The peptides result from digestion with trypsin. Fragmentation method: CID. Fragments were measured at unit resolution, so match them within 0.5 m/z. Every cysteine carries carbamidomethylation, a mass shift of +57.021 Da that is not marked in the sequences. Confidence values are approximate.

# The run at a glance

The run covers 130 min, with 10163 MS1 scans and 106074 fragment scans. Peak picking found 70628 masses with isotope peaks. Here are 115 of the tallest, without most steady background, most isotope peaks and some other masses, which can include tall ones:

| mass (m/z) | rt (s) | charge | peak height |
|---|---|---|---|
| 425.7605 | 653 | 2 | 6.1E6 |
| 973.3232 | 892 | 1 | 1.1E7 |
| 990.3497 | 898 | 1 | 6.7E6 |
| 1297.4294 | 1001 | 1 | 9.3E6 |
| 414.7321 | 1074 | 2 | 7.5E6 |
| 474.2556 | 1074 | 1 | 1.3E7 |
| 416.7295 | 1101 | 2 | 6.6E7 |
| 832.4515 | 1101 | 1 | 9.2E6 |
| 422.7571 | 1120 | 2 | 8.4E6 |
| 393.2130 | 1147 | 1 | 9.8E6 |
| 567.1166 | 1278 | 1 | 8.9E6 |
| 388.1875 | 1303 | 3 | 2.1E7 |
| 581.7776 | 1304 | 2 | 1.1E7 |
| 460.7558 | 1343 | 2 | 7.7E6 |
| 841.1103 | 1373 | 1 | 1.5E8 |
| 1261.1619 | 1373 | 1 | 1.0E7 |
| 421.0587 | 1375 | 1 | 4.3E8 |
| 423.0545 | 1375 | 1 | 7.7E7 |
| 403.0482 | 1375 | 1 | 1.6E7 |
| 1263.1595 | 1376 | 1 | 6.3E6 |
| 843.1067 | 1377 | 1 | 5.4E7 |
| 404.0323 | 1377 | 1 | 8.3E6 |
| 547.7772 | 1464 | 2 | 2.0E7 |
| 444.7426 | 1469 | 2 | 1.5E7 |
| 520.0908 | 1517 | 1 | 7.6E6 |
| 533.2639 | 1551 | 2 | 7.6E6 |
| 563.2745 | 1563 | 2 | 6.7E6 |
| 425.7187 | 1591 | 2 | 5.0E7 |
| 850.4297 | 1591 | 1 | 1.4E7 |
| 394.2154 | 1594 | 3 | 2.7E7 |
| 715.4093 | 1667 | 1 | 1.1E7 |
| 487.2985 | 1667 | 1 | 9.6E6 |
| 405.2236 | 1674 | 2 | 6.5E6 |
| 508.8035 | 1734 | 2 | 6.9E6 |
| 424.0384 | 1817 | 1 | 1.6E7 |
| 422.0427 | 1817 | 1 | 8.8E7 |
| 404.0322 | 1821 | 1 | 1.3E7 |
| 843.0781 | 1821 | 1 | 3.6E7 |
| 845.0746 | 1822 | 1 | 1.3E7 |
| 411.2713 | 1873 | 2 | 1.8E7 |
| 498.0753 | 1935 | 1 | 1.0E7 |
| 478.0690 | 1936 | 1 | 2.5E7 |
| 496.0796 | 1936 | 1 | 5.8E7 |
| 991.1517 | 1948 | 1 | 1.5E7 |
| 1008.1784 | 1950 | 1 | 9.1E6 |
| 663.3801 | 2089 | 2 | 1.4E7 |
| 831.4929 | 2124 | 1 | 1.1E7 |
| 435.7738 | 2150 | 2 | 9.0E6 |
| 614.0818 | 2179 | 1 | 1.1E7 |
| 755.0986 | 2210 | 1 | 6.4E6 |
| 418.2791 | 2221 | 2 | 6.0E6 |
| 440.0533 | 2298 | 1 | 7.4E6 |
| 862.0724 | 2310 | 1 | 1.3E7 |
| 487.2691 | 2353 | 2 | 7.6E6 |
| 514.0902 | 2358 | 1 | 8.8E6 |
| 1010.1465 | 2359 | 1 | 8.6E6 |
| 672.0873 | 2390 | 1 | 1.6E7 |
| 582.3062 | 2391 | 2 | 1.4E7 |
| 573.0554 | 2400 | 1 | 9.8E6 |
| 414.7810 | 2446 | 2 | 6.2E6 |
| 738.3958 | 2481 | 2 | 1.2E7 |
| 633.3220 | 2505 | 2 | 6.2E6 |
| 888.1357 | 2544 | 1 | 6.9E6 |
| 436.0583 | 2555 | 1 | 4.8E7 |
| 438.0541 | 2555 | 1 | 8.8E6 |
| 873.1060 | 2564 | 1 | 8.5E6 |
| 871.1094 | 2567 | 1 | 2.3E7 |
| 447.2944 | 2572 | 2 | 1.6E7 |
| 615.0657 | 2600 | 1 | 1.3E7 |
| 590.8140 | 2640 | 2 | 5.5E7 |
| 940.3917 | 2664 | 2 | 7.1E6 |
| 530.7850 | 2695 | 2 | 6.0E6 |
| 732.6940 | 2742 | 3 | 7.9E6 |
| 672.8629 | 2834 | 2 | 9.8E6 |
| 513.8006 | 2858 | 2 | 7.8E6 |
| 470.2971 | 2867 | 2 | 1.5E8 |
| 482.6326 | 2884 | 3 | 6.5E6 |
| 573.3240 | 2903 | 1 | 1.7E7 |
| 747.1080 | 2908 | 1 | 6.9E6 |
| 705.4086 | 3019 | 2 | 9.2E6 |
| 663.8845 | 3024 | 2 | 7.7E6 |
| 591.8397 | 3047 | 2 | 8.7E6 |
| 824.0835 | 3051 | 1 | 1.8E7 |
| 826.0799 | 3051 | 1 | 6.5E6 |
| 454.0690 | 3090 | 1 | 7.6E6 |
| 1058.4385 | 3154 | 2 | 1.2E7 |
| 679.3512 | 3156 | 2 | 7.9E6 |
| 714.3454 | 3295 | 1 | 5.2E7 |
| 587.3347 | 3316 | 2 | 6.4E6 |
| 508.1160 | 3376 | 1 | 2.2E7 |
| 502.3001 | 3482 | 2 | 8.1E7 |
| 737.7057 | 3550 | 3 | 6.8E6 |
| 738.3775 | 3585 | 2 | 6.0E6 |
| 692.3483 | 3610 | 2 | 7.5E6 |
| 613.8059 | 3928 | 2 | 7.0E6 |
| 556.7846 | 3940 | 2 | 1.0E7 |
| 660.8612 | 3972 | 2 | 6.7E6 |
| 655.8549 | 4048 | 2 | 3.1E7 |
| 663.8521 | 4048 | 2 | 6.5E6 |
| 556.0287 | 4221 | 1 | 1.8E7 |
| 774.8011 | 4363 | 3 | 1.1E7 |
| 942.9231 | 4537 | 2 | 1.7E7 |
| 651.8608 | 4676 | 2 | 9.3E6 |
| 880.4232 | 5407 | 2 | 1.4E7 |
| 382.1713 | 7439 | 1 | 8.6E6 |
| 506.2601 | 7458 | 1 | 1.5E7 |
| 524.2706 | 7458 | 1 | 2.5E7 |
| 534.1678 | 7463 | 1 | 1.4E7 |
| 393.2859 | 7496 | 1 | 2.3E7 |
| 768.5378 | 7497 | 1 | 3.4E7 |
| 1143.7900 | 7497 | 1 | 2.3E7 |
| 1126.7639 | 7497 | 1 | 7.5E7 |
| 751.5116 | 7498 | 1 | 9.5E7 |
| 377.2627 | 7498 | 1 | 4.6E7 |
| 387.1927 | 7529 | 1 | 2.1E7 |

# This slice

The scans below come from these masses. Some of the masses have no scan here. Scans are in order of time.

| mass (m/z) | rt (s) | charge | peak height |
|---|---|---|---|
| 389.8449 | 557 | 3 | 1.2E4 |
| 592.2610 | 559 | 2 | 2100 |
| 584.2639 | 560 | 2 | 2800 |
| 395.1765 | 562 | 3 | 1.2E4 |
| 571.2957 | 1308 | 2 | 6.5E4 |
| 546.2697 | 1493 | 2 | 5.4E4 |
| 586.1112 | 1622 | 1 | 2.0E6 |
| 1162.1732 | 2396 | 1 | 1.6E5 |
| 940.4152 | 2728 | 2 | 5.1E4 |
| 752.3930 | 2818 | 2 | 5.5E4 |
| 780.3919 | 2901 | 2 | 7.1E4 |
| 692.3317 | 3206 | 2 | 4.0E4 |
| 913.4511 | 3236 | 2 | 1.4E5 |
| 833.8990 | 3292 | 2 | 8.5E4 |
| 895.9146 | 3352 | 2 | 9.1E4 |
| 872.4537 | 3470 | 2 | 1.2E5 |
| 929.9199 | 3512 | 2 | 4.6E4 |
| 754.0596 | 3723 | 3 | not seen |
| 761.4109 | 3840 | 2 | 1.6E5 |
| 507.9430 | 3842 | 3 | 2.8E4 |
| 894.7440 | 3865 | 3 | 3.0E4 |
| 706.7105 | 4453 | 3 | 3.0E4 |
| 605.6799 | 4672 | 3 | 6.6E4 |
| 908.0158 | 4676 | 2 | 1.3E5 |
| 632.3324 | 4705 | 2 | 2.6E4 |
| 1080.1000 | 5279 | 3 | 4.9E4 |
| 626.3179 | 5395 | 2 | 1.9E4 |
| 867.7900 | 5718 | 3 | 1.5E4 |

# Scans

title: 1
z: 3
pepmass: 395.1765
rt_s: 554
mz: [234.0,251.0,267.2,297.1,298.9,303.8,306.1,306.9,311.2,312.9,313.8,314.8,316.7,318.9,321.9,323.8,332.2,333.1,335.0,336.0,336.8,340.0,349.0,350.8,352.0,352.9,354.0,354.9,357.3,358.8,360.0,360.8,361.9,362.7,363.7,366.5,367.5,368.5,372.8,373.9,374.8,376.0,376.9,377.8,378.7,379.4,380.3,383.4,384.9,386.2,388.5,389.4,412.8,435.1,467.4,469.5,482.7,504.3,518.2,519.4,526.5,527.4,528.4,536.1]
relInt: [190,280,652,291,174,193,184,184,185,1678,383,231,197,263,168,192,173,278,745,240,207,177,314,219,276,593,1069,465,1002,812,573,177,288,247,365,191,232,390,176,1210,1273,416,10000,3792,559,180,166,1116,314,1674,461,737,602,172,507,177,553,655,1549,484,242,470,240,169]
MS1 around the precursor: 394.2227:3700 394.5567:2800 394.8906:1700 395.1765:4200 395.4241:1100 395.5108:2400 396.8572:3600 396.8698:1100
Top hit: LHM(+15.99)GGGSDEHK
Reliability: 85%
Close rivals: nothing close
Explained peaks: b8(2+) (386.2)

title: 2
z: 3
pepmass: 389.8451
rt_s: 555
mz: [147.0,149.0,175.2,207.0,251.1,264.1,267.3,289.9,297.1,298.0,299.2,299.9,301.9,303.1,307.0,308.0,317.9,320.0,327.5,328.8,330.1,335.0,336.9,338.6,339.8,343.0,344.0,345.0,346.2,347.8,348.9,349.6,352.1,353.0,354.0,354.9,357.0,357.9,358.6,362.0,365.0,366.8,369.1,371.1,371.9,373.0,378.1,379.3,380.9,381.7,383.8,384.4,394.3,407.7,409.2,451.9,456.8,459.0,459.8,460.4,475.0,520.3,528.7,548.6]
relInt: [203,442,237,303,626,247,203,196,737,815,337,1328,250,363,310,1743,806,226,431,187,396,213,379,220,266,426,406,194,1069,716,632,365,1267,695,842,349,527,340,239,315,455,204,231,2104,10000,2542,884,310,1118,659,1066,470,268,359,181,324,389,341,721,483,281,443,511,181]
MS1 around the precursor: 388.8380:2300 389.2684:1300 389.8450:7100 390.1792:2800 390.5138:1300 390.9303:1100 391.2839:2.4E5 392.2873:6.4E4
Top hit: LHMGGGSDEHK
Reliability: 95%
Close rivals: nothing close
Explained peaks: y1 (147.0); y5(2+) (308.0); y10(3+) (352.1); b2 (251.1); b8(2+) (378.1); prec-H2O(3+) (383.8)

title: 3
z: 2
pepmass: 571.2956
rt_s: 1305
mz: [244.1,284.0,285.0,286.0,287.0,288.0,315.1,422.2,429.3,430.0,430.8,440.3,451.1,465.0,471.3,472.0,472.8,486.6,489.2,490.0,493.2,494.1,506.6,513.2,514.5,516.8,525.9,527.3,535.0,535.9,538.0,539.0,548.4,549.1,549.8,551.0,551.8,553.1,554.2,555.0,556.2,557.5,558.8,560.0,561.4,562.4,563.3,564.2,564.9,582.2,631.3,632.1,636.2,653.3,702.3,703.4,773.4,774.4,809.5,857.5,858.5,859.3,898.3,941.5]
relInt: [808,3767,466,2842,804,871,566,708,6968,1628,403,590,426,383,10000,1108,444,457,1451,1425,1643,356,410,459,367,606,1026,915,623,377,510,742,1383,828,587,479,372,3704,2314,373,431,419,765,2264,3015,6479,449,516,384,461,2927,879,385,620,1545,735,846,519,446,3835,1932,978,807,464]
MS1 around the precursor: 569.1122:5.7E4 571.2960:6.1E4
Top hit: EAPAAAAASSAPK
Reliability: 99%
Close rivals: nothing close
Explained peaks: y2 (244.1); y3 (315.1); y5 (489.2); y7 (631.3); y8 (702.3); y9 (773.4); y11 (941.5); b5 (440.3); b7 (582.2); b8 (653.3); b11 (898.3); b5-H2O (422.2); b6-H2O (493.2); b7-H2O (564.2); y11(2+) or y5-H2O (471.3); prec-H2O(2+) (562.4); b6-H2O M+1 (494.1); y7 M+1 (632.1); y8 M+1 (703.4); y9 M+1 (774.4)

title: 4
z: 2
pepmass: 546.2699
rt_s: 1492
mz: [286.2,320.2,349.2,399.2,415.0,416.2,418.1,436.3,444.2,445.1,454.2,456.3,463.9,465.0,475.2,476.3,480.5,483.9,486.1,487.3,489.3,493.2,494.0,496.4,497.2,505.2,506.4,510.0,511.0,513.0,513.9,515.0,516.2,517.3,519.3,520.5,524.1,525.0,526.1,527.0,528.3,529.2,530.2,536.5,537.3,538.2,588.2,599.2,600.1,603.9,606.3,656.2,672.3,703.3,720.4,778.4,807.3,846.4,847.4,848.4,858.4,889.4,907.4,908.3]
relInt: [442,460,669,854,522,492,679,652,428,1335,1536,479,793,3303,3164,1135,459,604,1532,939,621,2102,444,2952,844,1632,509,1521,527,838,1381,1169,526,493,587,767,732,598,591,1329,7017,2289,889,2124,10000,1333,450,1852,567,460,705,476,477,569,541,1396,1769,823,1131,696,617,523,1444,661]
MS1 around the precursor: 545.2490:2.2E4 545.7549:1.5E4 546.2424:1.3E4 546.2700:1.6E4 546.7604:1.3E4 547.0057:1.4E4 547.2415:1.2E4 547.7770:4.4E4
Top hit: LAEGDIGSSSR
Reliability: 99%
Close rivals: nothing close
Explained peaks: y3 (349.2); y4 (436.3); y5 (493.2); y6 (606.3); y8 (778.4); y9 (907.4); y9(2+) (454.2); b5 (486.1); b6 (599.2); b7 (656.2); y4-H2O (418.1); y5-H2O (475.2); y6-H2O (588.2); y7-H2O (703.3); a3 (286.2); prec-H2O(2+) (537.3); y5-H2O M+1 (476.3); b6 M+1 (600.1); y9 M+1 (908.3)

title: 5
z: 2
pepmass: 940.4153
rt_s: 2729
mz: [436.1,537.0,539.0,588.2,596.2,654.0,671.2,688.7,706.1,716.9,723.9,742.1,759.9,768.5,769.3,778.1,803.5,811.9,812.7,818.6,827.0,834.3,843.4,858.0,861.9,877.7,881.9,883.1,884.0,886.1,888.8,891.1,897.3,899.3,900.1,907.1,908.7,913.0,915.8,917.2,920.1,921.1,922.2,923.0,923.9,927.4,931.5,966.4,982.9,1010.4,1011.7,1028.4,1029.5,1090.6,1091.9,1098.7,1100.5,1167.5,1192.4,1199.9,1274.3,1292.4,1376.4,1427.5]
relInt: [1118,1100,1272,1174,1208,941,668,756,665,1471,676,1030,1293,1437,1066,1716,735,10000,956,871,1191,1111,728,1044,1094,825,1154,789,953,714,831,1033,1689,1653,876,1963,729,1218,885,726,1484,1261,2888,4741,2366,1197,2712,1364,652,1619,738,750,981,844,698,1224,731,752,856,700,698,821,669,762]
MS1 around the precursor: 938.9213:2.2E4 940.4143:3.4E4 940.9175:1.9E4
Top hit: QEPGSDQQIQDFACTR
Reliability: 90%
Close rivals: nothing close
Explained peaks: y3 (436.1); y5 (654.0); y7 (897.3); y8 (1010.4); y14(2+) (811.9); b7 (742.1); b6-H2O (596.2); b9-NH3 (966.4); b13-NH3 (1427.5); prec-H2O(2+) (931.5)

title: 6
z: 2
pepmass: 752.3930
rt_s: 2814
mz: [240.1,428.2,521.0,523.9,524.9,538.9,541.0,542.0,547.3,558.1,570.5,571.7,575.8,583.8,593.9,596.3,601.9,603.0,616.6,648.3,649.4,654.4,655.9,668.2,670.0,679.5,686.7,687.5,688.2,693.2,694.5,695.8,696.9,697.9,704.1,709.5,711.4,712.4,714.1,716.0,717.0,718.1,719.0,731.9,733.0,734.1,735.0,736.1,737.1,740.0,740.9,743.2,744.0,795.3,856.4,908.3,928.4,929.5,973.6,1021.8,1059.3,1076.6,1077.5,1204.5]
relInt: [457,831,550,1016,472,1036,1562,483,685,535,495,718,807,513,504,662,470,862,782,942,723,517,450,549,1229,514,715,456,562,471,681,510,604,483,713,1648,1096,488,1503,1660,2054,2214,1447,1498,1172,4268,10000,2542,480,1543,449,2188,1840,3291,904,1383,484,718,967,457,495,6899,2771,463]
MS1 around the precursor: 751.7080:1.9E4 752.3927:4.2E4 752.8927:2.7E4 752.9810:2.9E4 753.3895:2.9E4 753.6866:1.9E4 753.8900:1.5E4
Top hit: VAEQPAIFTGSEVR
Reliability: 99%
Close rivals: nothing close
Explained peaks: y5 (547.3); y6 (648.3); y7 (795.3); y8 (908.3); y10 (1076.6); y10(2+) (538.9); y11 (1204.5); y11(2+) (603.0); b4 (428.2); b6 (596.3); b7 (709.5); b8 (856.4); a9 (929.5); prec-H2O(2+) (743.2); y10 M+1 (1077.5)

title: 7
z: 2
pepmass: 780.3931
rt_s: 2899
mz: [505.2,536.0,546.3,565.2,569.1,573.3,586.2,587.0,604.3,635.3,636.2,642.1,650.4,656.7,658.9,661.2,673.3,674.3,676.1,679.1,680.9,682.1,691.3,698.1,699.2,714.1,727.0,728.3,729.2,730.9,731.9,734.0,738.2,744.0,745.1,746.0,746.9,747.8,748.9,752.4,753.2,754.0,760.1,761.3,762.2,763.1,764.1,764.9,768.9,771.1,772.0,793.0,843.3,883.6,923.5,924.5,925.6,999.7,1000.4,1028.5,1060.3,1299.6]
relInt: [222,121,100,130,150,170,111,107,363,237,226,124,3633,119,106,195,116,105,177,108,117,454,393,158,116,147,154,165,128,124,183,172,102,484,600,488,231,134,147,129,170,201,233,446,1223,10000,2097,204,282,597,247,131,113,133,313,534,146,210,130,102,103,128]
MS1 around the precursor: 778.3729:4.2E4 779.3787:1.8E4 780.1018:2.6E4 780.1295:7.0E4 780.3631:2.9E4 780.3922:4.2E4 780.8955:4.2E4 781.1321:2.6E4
Top hit: FLPGGAGEAVDVTGNR
Reliability: 90%
Close rivals: nothing close
Explained peaks: y14(2+) (650.4)

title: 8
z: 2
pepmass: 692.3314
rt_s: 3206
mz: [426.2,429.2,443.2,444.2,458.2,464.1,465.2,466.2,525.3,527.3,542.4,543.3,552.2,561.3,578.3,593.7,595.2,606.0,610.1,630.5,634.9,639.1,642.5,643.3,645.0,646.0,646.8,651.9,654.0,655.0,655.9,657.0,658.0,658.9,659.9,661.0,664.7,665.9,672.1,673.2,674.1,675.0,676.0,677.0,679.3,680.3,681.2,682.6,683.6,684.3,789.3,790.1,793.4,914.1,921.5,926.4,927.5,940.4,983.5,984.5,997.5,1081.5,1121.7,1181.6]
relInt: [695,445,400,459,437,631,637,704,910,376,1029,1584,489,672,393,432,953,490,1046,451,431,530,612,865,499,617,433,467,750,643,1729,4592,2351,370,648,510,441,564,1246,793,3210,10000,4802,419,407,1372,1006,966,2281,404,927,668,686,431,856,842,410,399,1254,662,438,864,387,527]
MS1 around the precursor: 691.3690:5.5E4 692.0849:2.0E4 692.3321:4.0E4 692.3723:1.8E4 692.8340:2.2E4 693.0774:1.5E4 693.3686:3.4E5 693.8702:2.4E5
Top hit: (+42.01)-MNLGHVEEEVGK
Reliability: 98%
Close rivals: nothing close
Explained peaks: y5 (561.3); y7 (789.3); y8 (926.4); y9 (983.5); b4 (458.2); b5 (595.2); b9 (1081.5); y5-H2O (543.3); b5-NH3 (578.3); prec-H2O(2+) (683.6); y8 M+1 (927.5); y9 M+1 (984.5)

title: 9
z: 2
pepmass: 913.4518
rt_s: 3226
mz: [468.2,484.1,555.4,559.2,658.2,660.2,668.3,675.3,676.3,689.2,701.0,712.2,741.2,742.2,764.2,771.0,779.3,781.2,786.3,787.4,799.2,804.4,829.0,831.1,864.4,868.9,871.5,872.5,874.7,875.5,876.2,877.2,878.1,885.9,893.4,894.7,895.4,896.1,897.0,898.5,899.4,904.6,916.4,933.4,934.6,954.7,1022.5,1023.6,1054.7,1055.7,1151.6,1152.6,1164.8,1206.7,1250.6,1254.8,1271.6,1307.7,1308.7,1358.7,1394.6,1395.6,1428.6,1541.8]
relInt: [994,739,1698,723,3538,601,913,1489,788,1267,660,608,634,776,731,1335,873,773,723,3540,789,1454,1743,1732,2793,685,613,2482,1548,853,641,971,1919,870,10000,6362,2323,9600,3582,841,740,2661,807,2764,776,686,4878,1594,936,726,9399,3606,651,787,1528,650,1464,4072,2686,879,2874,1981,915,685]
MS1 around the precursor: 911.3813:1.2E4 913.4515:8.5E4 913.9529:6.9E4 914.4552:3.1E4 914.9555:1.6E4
Top hit: VANFSGVEEPQLSSAYK
Reliability: 99%
Close rivals: nothing close
Explained peaks: y4 (468.2); y5 (555.4); y6 (668.3); y8 (893.4); y9 (1022.5); y10 (1151.6); y11 (1250.6); y12 (1307.7); y13 (1394.6); y14 (1541.8); y16(2+) (864.4); b7 (675.3); b8 (804.4); b9 (933.4); b12 (1271.6); b13 (1358.7); y7-NH3 (779.3); b6-NH3 (559.2); b7-NH3 (658.2); b8-H2O (786.3); b8-NH3 (787.4); b9-NH3 (916.4); b14-NH3 (1428.6); prec-H2O(2+) (904.6); b7 M+1 (676.3); b9 M+1 (934.6); y9 M+1 (1023.6); y10 M+1 (1152.6); y12 M+1 (1308.7); y13 M+1 (1395.6)

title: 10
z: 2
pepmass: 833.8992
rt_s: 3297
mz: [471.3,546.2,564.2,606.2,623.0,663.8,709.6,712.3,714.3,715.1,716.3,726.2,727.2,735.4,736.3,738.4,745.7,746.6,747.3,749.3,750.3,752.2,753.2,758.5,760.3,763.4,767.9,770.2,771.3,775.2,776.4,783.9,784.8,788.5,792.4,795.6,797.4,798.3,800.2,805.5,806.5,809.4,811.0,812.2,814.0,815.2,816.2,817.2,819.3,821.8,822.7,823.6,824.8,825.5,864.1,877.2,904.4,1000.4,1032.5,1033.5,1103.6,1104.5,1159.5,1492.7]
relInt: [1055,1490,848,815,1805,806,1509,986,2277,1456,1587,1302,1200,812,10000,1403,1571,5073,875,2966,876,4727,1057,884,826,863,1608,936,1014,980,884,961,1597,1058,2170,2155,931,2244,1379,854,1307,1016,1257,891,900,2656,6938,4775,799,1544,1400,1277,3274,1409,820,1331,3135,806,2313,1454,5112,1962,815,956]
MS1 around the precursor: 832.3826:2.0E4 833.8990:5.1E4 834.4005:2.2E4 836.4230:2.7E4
Top hit: FSETVAQSDVDEALR
Reliability: 90%
Close rivals: nothing close
Explained peaks: y8 (904.4); y9 (1032.5); y10 (1103.6); b5 (564.2); b7 (763.4); b14 (1492.7); y4-NH3 (471.3); b5-H2O (546.2); prec-H2O(2+) (824.8); y9 M+1 (1033.5); y10 M+1 (1104.5)

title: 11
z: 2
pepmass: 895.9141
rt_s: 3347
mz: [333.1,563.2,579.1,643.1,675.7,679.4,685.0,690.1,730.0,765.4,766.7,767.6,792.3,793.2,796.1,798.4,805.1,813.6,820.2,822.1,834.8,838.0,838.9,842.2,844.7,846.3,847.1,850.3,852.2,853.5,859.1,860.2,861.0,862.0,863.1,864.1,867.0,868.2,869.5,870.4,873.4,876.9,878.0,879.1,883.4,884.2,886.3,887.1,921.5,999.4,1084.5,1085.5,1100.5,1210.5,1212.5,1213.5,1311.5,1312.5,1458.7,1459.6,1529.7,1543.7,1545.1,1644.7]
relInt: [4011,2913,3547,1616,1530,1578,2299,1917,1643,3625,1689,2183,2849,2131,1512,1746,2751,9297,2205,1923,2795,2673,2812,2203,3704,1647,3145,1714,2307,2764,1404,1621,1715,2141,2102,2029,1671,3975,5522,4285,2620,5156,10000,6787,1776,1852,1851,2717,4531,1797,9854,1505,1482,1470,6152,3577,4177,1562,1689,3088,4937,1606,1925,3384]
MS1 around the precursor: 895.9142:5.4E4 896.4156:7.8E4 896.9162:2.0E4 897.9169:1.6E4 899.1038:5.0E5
Top hit: NFAFVQYETQEDATK
Reliability: 99%
Close rivals: nothing close
Explained peaks: y5 (563.2); y7 (792.3); y8 (921.5); y9 (1084.5); y10 (1212.5); y11 (1311.5); y12 (1458.7); y12(2+) (730.0); y13 (1529.7); y13(2+) (765.4); y14(2+) (838.9); b3 (333.1); b5 (579.1); b8 (999.4); b9 (1100.5); b13 (1543.7); b14 (1644.7); b10-H2O (1210.5); a6 (679.4); prec-H2O(2+) (887.1); y9 M+1 (1085.5); y10 M+1 (1213.5); y11 M+1 (1312.5)

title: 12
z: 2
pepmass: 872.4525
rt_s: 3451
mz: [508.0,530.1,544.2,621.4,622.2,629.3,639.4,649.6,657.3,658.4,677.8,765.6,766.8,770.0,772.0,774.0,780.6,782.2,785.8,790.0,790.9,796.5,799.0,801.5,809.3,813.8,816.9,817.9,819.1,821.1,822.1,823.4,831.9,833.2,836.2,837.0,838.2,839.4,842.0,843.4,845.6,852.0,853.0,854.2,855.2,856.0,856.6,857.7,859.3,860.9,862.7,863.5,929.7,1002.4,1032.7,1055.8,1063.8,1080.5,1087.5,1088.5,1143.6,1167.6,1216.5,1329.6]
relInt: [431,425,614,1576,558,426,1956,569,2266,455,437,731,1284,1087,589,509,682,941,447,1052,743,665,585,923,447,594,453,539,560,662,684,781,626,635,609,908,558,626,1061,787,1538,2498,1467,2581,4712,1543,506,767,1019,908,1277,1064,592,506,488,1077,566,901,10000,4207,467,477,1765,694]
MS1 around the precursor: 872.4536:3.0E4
Top hit: VTTIIEPPQTPMSAMK
Reliability: 75%
Close rivals: nothing close
Explained peaks: y10 (1087.5); y11 (1216.5); y12 (1329.6); b6 (657.3); b10 (1080.5); b6-H2O (639.4); a6 (629.3); b6 M+1 (658.4); y10 M+1 (1088.5)

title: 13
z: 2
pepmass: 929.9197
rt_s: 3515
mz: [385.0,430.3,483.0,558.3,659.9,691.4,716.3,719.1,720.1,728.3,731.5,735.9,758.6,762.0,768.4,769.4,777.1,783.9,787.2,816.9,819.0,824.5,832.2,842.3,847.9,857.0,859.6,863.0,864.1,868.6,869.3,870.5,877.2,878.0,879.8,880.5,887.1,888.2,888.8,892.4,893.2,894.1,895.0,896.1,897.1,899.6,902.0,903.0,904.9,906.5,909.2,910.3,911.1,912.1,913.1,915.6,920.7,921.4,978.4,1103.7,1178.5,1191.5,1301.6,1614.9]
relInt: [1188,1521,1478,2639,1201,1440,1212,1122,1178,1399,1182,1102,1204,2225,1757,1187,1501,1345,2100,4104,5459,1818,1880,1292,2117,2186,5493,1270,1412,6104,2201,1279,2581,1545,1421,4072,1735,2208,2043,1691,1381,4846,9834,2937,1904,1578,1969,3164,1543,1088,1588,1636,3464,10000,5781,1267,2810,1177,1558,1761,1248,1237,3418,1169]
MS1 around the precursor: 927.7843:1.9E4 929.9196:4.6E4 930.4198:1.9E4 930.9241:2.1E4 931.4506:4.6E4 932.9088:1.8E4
Top hit: DNSLKPEDYEGGTFTVS
Reliability: 50%
Close rivals: nothing close
Explained peaks: y12 (1301.6); b4 (430.3); b5 (558.3); b10 (1191.5)

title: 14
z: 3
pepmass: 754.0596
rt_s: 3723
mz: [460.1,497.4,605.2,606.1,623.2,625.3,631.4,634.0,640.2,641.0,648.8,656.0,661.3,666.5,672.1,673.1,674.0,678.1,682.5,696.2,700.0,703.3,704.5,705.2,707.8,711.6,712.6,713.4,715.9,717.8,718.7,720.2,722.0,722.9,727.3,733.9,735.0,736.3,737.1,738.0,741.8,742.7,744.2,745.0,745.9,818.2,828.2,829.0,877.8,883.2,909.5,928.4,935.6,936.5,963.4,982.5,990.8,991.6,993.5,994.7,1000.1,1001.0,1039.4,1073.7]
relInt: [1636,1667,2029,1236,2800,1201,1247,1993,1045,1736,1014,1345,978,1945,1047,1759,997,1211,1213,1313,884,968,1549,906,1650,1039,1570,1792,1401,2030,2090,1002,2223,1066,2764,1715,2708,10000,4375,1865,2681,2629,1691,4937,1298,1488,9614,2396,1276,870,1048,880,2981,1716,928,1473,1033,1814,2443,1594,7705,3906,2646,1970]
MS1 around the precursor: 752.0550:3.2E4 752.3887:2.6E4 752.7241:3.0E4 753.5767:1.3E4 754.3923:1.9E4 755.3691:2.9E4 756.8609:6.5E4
Top hit: IFESQPLLHSNPSALSEYVK at M+1
Reliability: 99%
Close rivals: nothing close
Explained peaks: y5 (625.3); y9 (993.5); y12(2+) (666.5); y15(2+) (828.2); y17(2+) (935.6); y18(2+) (1000.1); y19(2+) (1073.7); b5 (605.2); b8 (928.4); b11(2+) (634.0); b12(2+) (682.5); y9 M+1 (994.7)

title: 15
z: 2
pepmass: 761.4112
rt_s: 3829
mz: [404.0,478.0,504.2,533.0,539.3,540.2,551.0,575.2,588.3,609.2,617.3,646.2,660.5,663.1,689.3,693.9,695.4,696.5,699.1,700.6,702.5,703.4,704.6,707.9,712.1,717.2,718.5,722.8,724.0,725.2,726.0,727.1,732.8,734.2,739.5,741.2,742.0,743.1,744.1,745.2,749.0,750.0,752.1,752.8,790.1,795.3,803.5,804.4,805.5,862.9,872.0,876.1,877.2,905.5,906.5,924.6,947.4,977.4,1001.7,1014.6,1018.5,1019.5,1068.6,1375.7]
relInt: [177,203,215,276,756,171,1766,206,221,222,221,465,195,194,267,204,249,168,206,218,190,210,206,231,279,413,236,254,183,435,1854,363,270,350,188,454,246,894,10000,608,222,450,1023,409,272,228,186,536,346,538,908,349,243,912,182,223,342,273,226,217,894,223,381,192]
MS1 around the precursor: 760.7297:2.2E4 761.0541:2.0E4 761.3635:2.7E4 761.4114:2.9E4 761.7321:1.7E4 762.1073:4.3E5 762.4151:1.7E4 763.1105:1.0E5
Top hit: IADGFLTSEALTGVK
Reliability: 99%
Close rivals: nothing close
Explained peaks: y6 (588.3); y8 (804.4); y9 (905.5); y10 (1018.5); b5 (504.2); b6 (617.3); b14 (1375.7); a10 (977.4); prec-H2O(2+) (752.1); y9 M+1 (906.5); y10 M+1 (1019.5)

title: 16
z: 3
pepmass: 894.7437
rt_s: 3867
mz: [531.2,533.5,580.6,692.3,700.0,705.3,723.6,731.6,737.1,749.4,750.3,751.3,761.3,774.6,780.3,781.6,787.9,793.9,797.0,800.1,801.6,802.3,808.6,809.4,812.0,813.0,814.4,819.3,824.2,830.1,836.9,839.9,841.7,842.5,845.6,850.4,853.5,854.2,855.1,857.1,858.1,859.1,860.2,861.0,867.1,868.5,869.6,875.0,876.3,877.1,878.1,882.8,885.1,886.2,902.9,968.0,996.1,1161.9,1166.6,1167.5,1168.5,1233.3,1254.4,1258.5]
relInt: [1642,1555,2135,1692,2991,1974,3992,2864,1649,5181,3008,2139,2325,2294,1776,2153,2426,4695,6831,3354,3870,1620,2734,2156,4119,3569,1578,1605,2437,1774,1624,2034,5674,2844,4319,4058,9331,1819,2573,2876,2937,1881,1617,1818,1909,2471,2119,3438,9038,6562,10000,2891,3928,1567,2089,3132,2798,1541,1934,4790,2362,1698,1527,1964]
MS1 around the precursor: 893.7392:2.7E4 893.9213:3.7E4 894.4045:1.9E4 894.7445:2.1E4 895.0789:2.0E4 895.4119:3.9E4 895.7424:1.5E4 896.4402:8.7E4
Top hit: LADCASSNPAESEIFIVEGDSAGGSAK
Reliability: 60%
Close rivals: nothing close
Explained peaks: y8 (692.3); y9 (749.4); y10 (878.1); b5 (531.2); b7 (705.3); b8 (819.3); b14(2+) (723.6); b15(2+) (797.0); b16(2+) (853.5); b17(2+) (902.9); b19(2+) (996.1); b25(2+) (1233.3); b8-NH3 (802.3); y9 M+1 (750.3)

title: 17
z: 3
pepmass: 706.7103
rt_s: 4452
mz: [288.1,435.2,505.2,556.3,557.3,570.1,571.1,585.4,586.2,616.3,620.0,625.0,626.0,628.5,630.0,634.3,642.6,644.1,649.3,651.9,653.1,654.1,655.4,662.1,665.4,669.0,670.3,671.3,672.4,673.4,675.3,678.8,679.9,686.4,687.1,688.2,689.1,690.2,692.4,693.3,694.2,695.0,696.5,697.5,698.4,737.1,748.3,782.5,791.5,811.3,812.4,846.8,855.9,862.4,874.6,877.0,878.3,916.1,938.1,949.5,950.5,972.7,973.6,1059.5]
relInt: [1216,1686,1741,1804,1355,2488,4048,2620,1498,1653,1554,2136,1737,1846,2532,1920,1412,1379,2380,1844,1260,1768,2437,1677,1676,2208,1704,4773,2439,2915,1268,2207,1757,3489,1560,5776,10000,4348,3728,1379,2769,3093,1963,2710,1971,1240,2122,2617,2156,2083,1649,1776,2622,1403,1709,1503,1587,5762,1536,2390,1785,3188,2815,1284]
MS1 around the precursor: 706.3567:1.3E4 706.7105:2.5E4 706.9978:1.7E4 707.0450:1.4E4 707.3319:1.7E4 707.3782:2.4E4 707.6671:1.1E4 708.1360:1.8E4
Top hit: VTVAEGAGLTGNVSAVEQFIR
Reliability: 90%
Close rivals: nothing close
Explained peaks: y2 (288.1); y3 (435.2); y5 (692.4); y6 (791.5); y7 (862.4); y8 (949.5); y17(2+) (874.6); b13(2+) (585.4); b19(2+) (916.1); b20(2+) (972.7); y5-NH3 (675.3); y5 M+1 (693.3); y8 M+1 (950.5)

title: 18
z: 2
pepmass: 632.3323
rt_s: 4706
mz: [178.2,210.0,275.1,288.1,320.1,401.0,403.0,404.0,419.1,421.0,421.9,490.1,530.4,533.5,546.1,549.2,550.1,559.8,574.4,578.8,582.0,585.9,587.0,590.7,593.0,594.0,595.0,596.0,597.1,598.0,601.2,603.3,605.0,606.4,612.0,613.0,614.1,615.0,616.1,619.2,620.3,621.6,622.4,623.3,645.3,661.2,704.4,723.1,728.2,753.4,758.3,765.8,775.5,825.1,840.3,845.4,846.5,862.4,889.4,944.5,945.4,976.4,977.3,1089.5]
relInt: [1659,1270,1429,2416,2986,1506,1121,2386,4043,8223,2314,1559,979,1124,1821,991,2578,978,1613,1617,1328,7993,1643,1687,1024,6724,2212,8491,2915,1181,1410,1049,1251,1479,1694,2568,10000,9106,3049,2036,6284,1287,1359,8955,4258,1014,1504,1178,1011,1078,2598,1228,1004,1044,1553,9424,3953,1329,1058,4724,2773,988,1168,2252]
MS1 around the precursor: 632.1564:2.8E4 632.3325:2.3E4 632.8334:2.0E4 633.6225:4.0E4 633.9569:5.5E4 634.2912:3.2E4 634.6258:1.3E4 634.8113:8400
Top hit: DGFVSLDELIR
Reliability: 99%
Close rivals: nothing close
Explained peaks: y2 (288.1); y4 (530.4); y5 (645.3); y6 (758.3); y7 (845.4); y8 (944.5); b3 (320.1); b4 (419.1); b6 (619.2); b9 (976.4); b10 (1089.5); b6-H2O (601.2); prec-H2O(2+) (623.3); y7 M+1 (846.5); y8 M+1 (945.4)

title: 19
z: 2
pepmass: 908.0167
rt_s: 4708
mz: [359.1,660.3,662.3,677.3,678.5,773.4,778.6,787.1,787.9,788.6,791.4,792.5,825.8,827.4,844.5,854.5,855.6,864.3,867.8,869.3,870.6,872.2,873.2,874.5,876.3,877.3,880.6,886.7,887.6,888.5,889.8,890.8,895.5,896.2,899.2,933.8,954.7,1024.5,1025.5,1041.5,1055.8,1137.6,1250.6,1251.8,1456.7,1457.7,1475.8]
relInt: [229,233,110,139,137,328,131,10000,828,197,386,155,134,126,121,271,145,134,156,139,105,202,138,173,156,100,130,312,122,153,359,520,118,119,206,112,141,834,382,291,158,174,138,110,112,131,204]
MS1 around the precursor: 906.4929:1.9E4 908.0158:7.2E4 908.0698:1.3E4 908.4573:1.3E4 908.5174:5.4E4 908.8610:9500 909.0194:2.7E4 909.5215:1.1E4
Top hit: EIPPQLILPDNILPDK
Reliability: 90%
Close rivals: nothing close
Explained peaks: y3 (359.1); y9 (1024.5); y13 (1475.8); y14(2+) (787.1); b7 (791.4); b6-H2O (660.3); b7-H2O (773.4); prec-H2O(2+) (899.2); b7 M+1 (792.5); y9 M+1 (1025.5)

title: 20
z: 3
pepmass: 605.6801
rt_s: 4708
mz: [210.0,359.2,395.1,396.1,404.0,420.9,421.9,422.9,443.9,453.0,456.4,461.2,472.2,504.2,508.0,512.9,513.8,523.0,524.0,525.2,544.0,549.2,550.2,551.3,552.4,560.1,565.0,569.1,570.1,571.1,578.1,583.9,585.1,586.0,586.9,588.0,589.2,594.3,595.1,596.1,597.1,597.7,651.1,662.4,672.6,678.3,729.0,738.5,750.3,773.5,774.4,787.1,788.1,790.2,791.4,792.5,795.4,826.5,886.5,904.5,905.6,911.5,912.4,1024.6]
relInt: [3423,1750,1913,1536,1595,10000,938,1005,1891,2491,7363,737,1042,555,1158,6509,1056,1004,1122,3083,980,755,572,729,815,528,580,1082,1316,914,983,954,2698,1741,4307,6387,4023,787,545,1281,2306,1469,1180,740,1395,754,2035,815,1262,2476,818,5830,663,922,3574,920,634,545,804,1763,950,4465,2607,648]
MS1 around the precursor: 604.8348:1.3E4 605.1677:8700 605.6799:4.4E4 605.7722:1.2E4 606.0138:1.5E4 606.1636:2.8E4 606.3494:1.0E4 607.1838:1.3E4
Same neutral mass as scan 19, in a different charge state and at about the same time. The peaks in common include scan 19's b7, y3, y9 and y14(2+).
Top hit: EIPPQLILPDNILPDK
Reliability: 99%
Close rivals: nothing close
Explained peaks: y3 (359.2); y4 (472.2); y8 (911.5); y8(2+) (456.4); y9 (1024.6); y9(2+) (512.9); y10(2+) (569.1); y13(2+) (738.5); y14(2+) (787.1); b6 (678.3); b7 (791.4); b8 (904.5); b8(2+) (453.0); b12(2+) (672.6); b13(2+) (729.0); b7-H2O (773.5); b8-H2O (886.5); b8-H2O(2+) (443.9); b7 M+1 (792.5); b8 M+1 (905.6); y8 M+1 (912.4)

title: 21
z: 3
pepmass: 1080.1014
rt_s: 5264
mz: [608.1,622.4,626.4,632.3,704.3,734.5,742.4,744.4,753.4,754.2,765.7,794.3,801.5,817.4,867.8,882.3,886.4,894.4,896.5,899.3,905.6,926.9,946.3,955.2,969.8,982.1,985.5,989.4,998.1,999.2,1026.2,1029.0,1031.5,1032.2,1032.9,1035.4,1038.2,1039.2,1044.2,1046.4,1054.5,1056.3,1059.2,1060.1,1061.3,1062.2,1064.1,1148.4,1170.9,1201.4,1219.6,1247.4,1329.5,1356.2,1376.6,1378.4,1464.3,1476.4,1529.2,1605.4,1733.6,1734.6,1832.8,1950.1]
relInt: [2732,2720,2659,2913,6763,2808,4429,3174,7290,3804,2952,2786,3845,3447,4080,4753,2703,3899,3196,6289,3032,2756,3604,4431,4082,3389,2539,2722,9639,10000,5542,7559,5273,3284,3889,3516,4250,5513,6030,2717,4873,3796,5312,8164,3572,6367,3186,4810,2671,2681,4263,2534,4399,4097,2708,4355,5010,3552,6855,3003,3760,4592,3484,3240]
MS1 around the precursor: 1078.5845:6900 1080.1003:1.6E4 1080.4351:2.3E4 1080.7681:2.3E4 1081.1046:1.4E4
Top hit: EDLAALEKDYEEVGAEFDEGEDGDEGDEY
Reliability: 90%
Close rivals: nothing close
Explained peaks: y8 (899.3); y12 (1329.5); y13 (1476.4); y14 (1605.4); y16 (1733.6); y17 (1832.8); b7 (742.4); b9 (985.5); b10 (1148.4); b13(2+) (753.4); b15(2+) (817.4); b16(2+) (882.3); b21(2+) (1170.9); b25(2+) (1378.4); b28(2+) (1529.2); y14-H2O(2+) (794.3); b23-H2O(2+) (1247.4); y16 M+1 (1734.6)

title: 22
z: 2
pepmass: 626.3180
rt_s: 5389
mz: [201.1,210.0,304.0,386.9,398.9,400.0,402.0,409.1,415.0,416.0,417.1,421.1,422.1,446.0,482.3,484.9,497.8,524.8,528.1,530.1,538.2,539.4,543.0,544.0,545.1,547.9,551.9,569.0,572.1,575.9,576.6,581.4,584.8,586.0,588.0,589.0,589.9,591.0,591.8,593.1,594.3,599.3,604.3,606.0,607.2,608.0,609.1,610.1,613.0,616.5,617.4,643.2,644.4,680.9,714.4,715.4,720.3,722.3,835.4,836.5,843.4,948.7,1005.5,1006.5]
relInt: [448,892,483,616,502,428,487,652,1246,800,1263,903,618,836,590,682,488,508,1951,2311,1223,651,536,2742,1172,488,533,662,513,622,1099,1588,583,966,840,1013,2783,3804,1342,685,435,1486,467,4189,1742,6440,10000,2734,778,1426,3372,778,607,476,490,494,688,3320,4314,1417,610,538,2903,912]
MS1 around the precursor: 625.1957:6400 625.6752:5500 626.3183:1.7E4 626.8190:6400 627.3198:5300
Top hit: N(+0.98)MGLLLAEFDK
Reliability: 98%
Close rivals: nothing close
Explained peaks: y3 (409.1); y4 (538.2); y5 (609.1); y6 (722.3); y7 (835.4); y9 (1005.5); b3 (304.0); b4 (417.1); b5 (530.1); b6 (643.2); b7 (714.4); b8 (843.4); prec-H2O(2+) (617.4); y5 M+1 (610.1); y7 M+1 (836.5); y9 M+1 (1006.5)

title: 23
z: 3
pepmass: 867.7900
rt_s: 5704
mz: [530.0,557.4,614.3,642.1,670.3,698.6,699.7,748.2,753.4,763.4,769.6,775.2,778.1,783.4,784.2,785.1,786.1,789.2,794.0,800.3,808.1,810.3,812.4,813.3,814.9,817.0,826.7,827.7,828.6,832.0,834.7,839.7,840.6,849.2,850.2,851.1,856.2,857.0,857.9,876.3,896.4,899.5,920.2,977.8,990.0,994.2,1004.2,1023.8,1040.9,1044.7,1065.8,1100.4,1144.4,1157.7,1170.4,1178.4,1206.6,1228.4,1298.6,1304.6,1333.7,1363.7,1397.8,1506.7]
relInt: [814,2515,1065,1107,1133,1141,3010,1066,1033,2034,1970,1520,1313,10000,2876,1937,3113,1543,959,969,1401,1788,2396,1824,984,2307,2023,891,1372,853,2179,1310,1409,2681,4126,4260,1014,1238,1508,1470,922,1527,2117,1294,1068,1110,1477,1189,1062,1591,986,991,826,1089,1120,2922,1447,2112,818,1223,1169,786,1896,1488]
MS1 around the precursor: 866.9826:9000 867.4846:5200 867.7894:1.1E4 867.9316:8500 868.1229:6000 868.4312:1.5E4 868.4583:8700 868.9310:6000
Top hit: WGGLGEVLGGNELIDSQIDIQFLK
Reliability: 90%
Close rivals: nothing close
Explained peaks: y6 (763.4); y7 (876.3); y10 (1206.6); b7 (699.7); b8 (812.4); b13(2+) (642.1); b14(2+) (698.6); b18(2+) (920.2); b19(2+) (977.8); b23(2+) (1228.4)

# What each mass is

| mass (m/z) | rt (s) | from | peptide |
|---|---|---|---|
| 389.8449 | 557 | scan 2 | LHMGGGSDEHK |
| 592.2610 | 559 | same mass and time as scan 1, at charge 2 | LHM(+15.99)GGGSDEHK |
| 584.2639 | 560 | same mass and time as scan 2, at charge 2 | LHMGGGSDEHK |
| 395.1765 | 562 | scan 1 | LHM(+15.99)GGGSDEHK |
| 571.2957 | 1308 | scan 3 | EAPAAAAASSAPK |
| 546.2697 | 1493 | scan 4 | LAEGDIGSSSR |
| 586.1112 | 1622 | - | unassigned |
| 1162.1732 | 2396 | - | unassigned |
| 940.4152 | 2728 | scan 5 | QEPGSDQQIQDFACTR |
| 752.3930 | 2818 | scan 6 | VAEQPAIFTGSEVR |
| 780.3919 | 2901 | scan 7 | FLPGGAGEAVDVTGNR |
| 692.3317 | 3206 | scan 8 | (+42.01)-MNLGHVEEEVGK |
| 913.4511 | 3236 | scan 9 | VANFSGVEEPQLSSAYK |
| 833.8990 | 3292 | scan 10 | FSETVAQSDVDEALR |
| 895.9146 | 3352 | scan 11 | NFAFVQYETQEDATK |
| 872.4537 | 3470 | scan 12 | VTTIIEPPQTPMSAMK (uncertain) |
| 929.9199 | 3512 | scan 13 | DNSLKPEDYEGGTFTVS (uncertain) |
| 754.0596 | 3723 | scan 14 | IFESQPLLHSNPSALSEYVK at M+1 |
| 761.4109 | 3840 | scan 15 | IADGFLTSEALTGVK |
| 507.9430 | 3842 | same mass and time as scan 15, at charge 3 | IADGFLTSEALTGVK |
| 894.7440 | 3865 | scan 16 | LADCASSNPAESEIFIVEGDSAGGSAK (uncertain) |
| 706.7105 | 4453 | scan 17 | VTVAEGAGLTGNVSAVEQFIR |
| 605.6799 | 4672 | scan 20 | EIPPQLILPDNILPDK |
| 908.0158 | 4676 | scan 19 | EIPPQLILPDNILPDK |
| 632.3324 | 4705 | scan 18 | DGFVSLDELIR |
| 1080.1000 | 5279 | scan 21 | EDLAALEKDYEEVGAEFDEGEDGDEGDEY |
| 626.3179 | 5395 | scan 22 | N(+0.98)MGLLLAEFDK |
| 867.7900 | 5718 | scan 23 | WGGLGEVLGGNELIDSQIDIQFLK |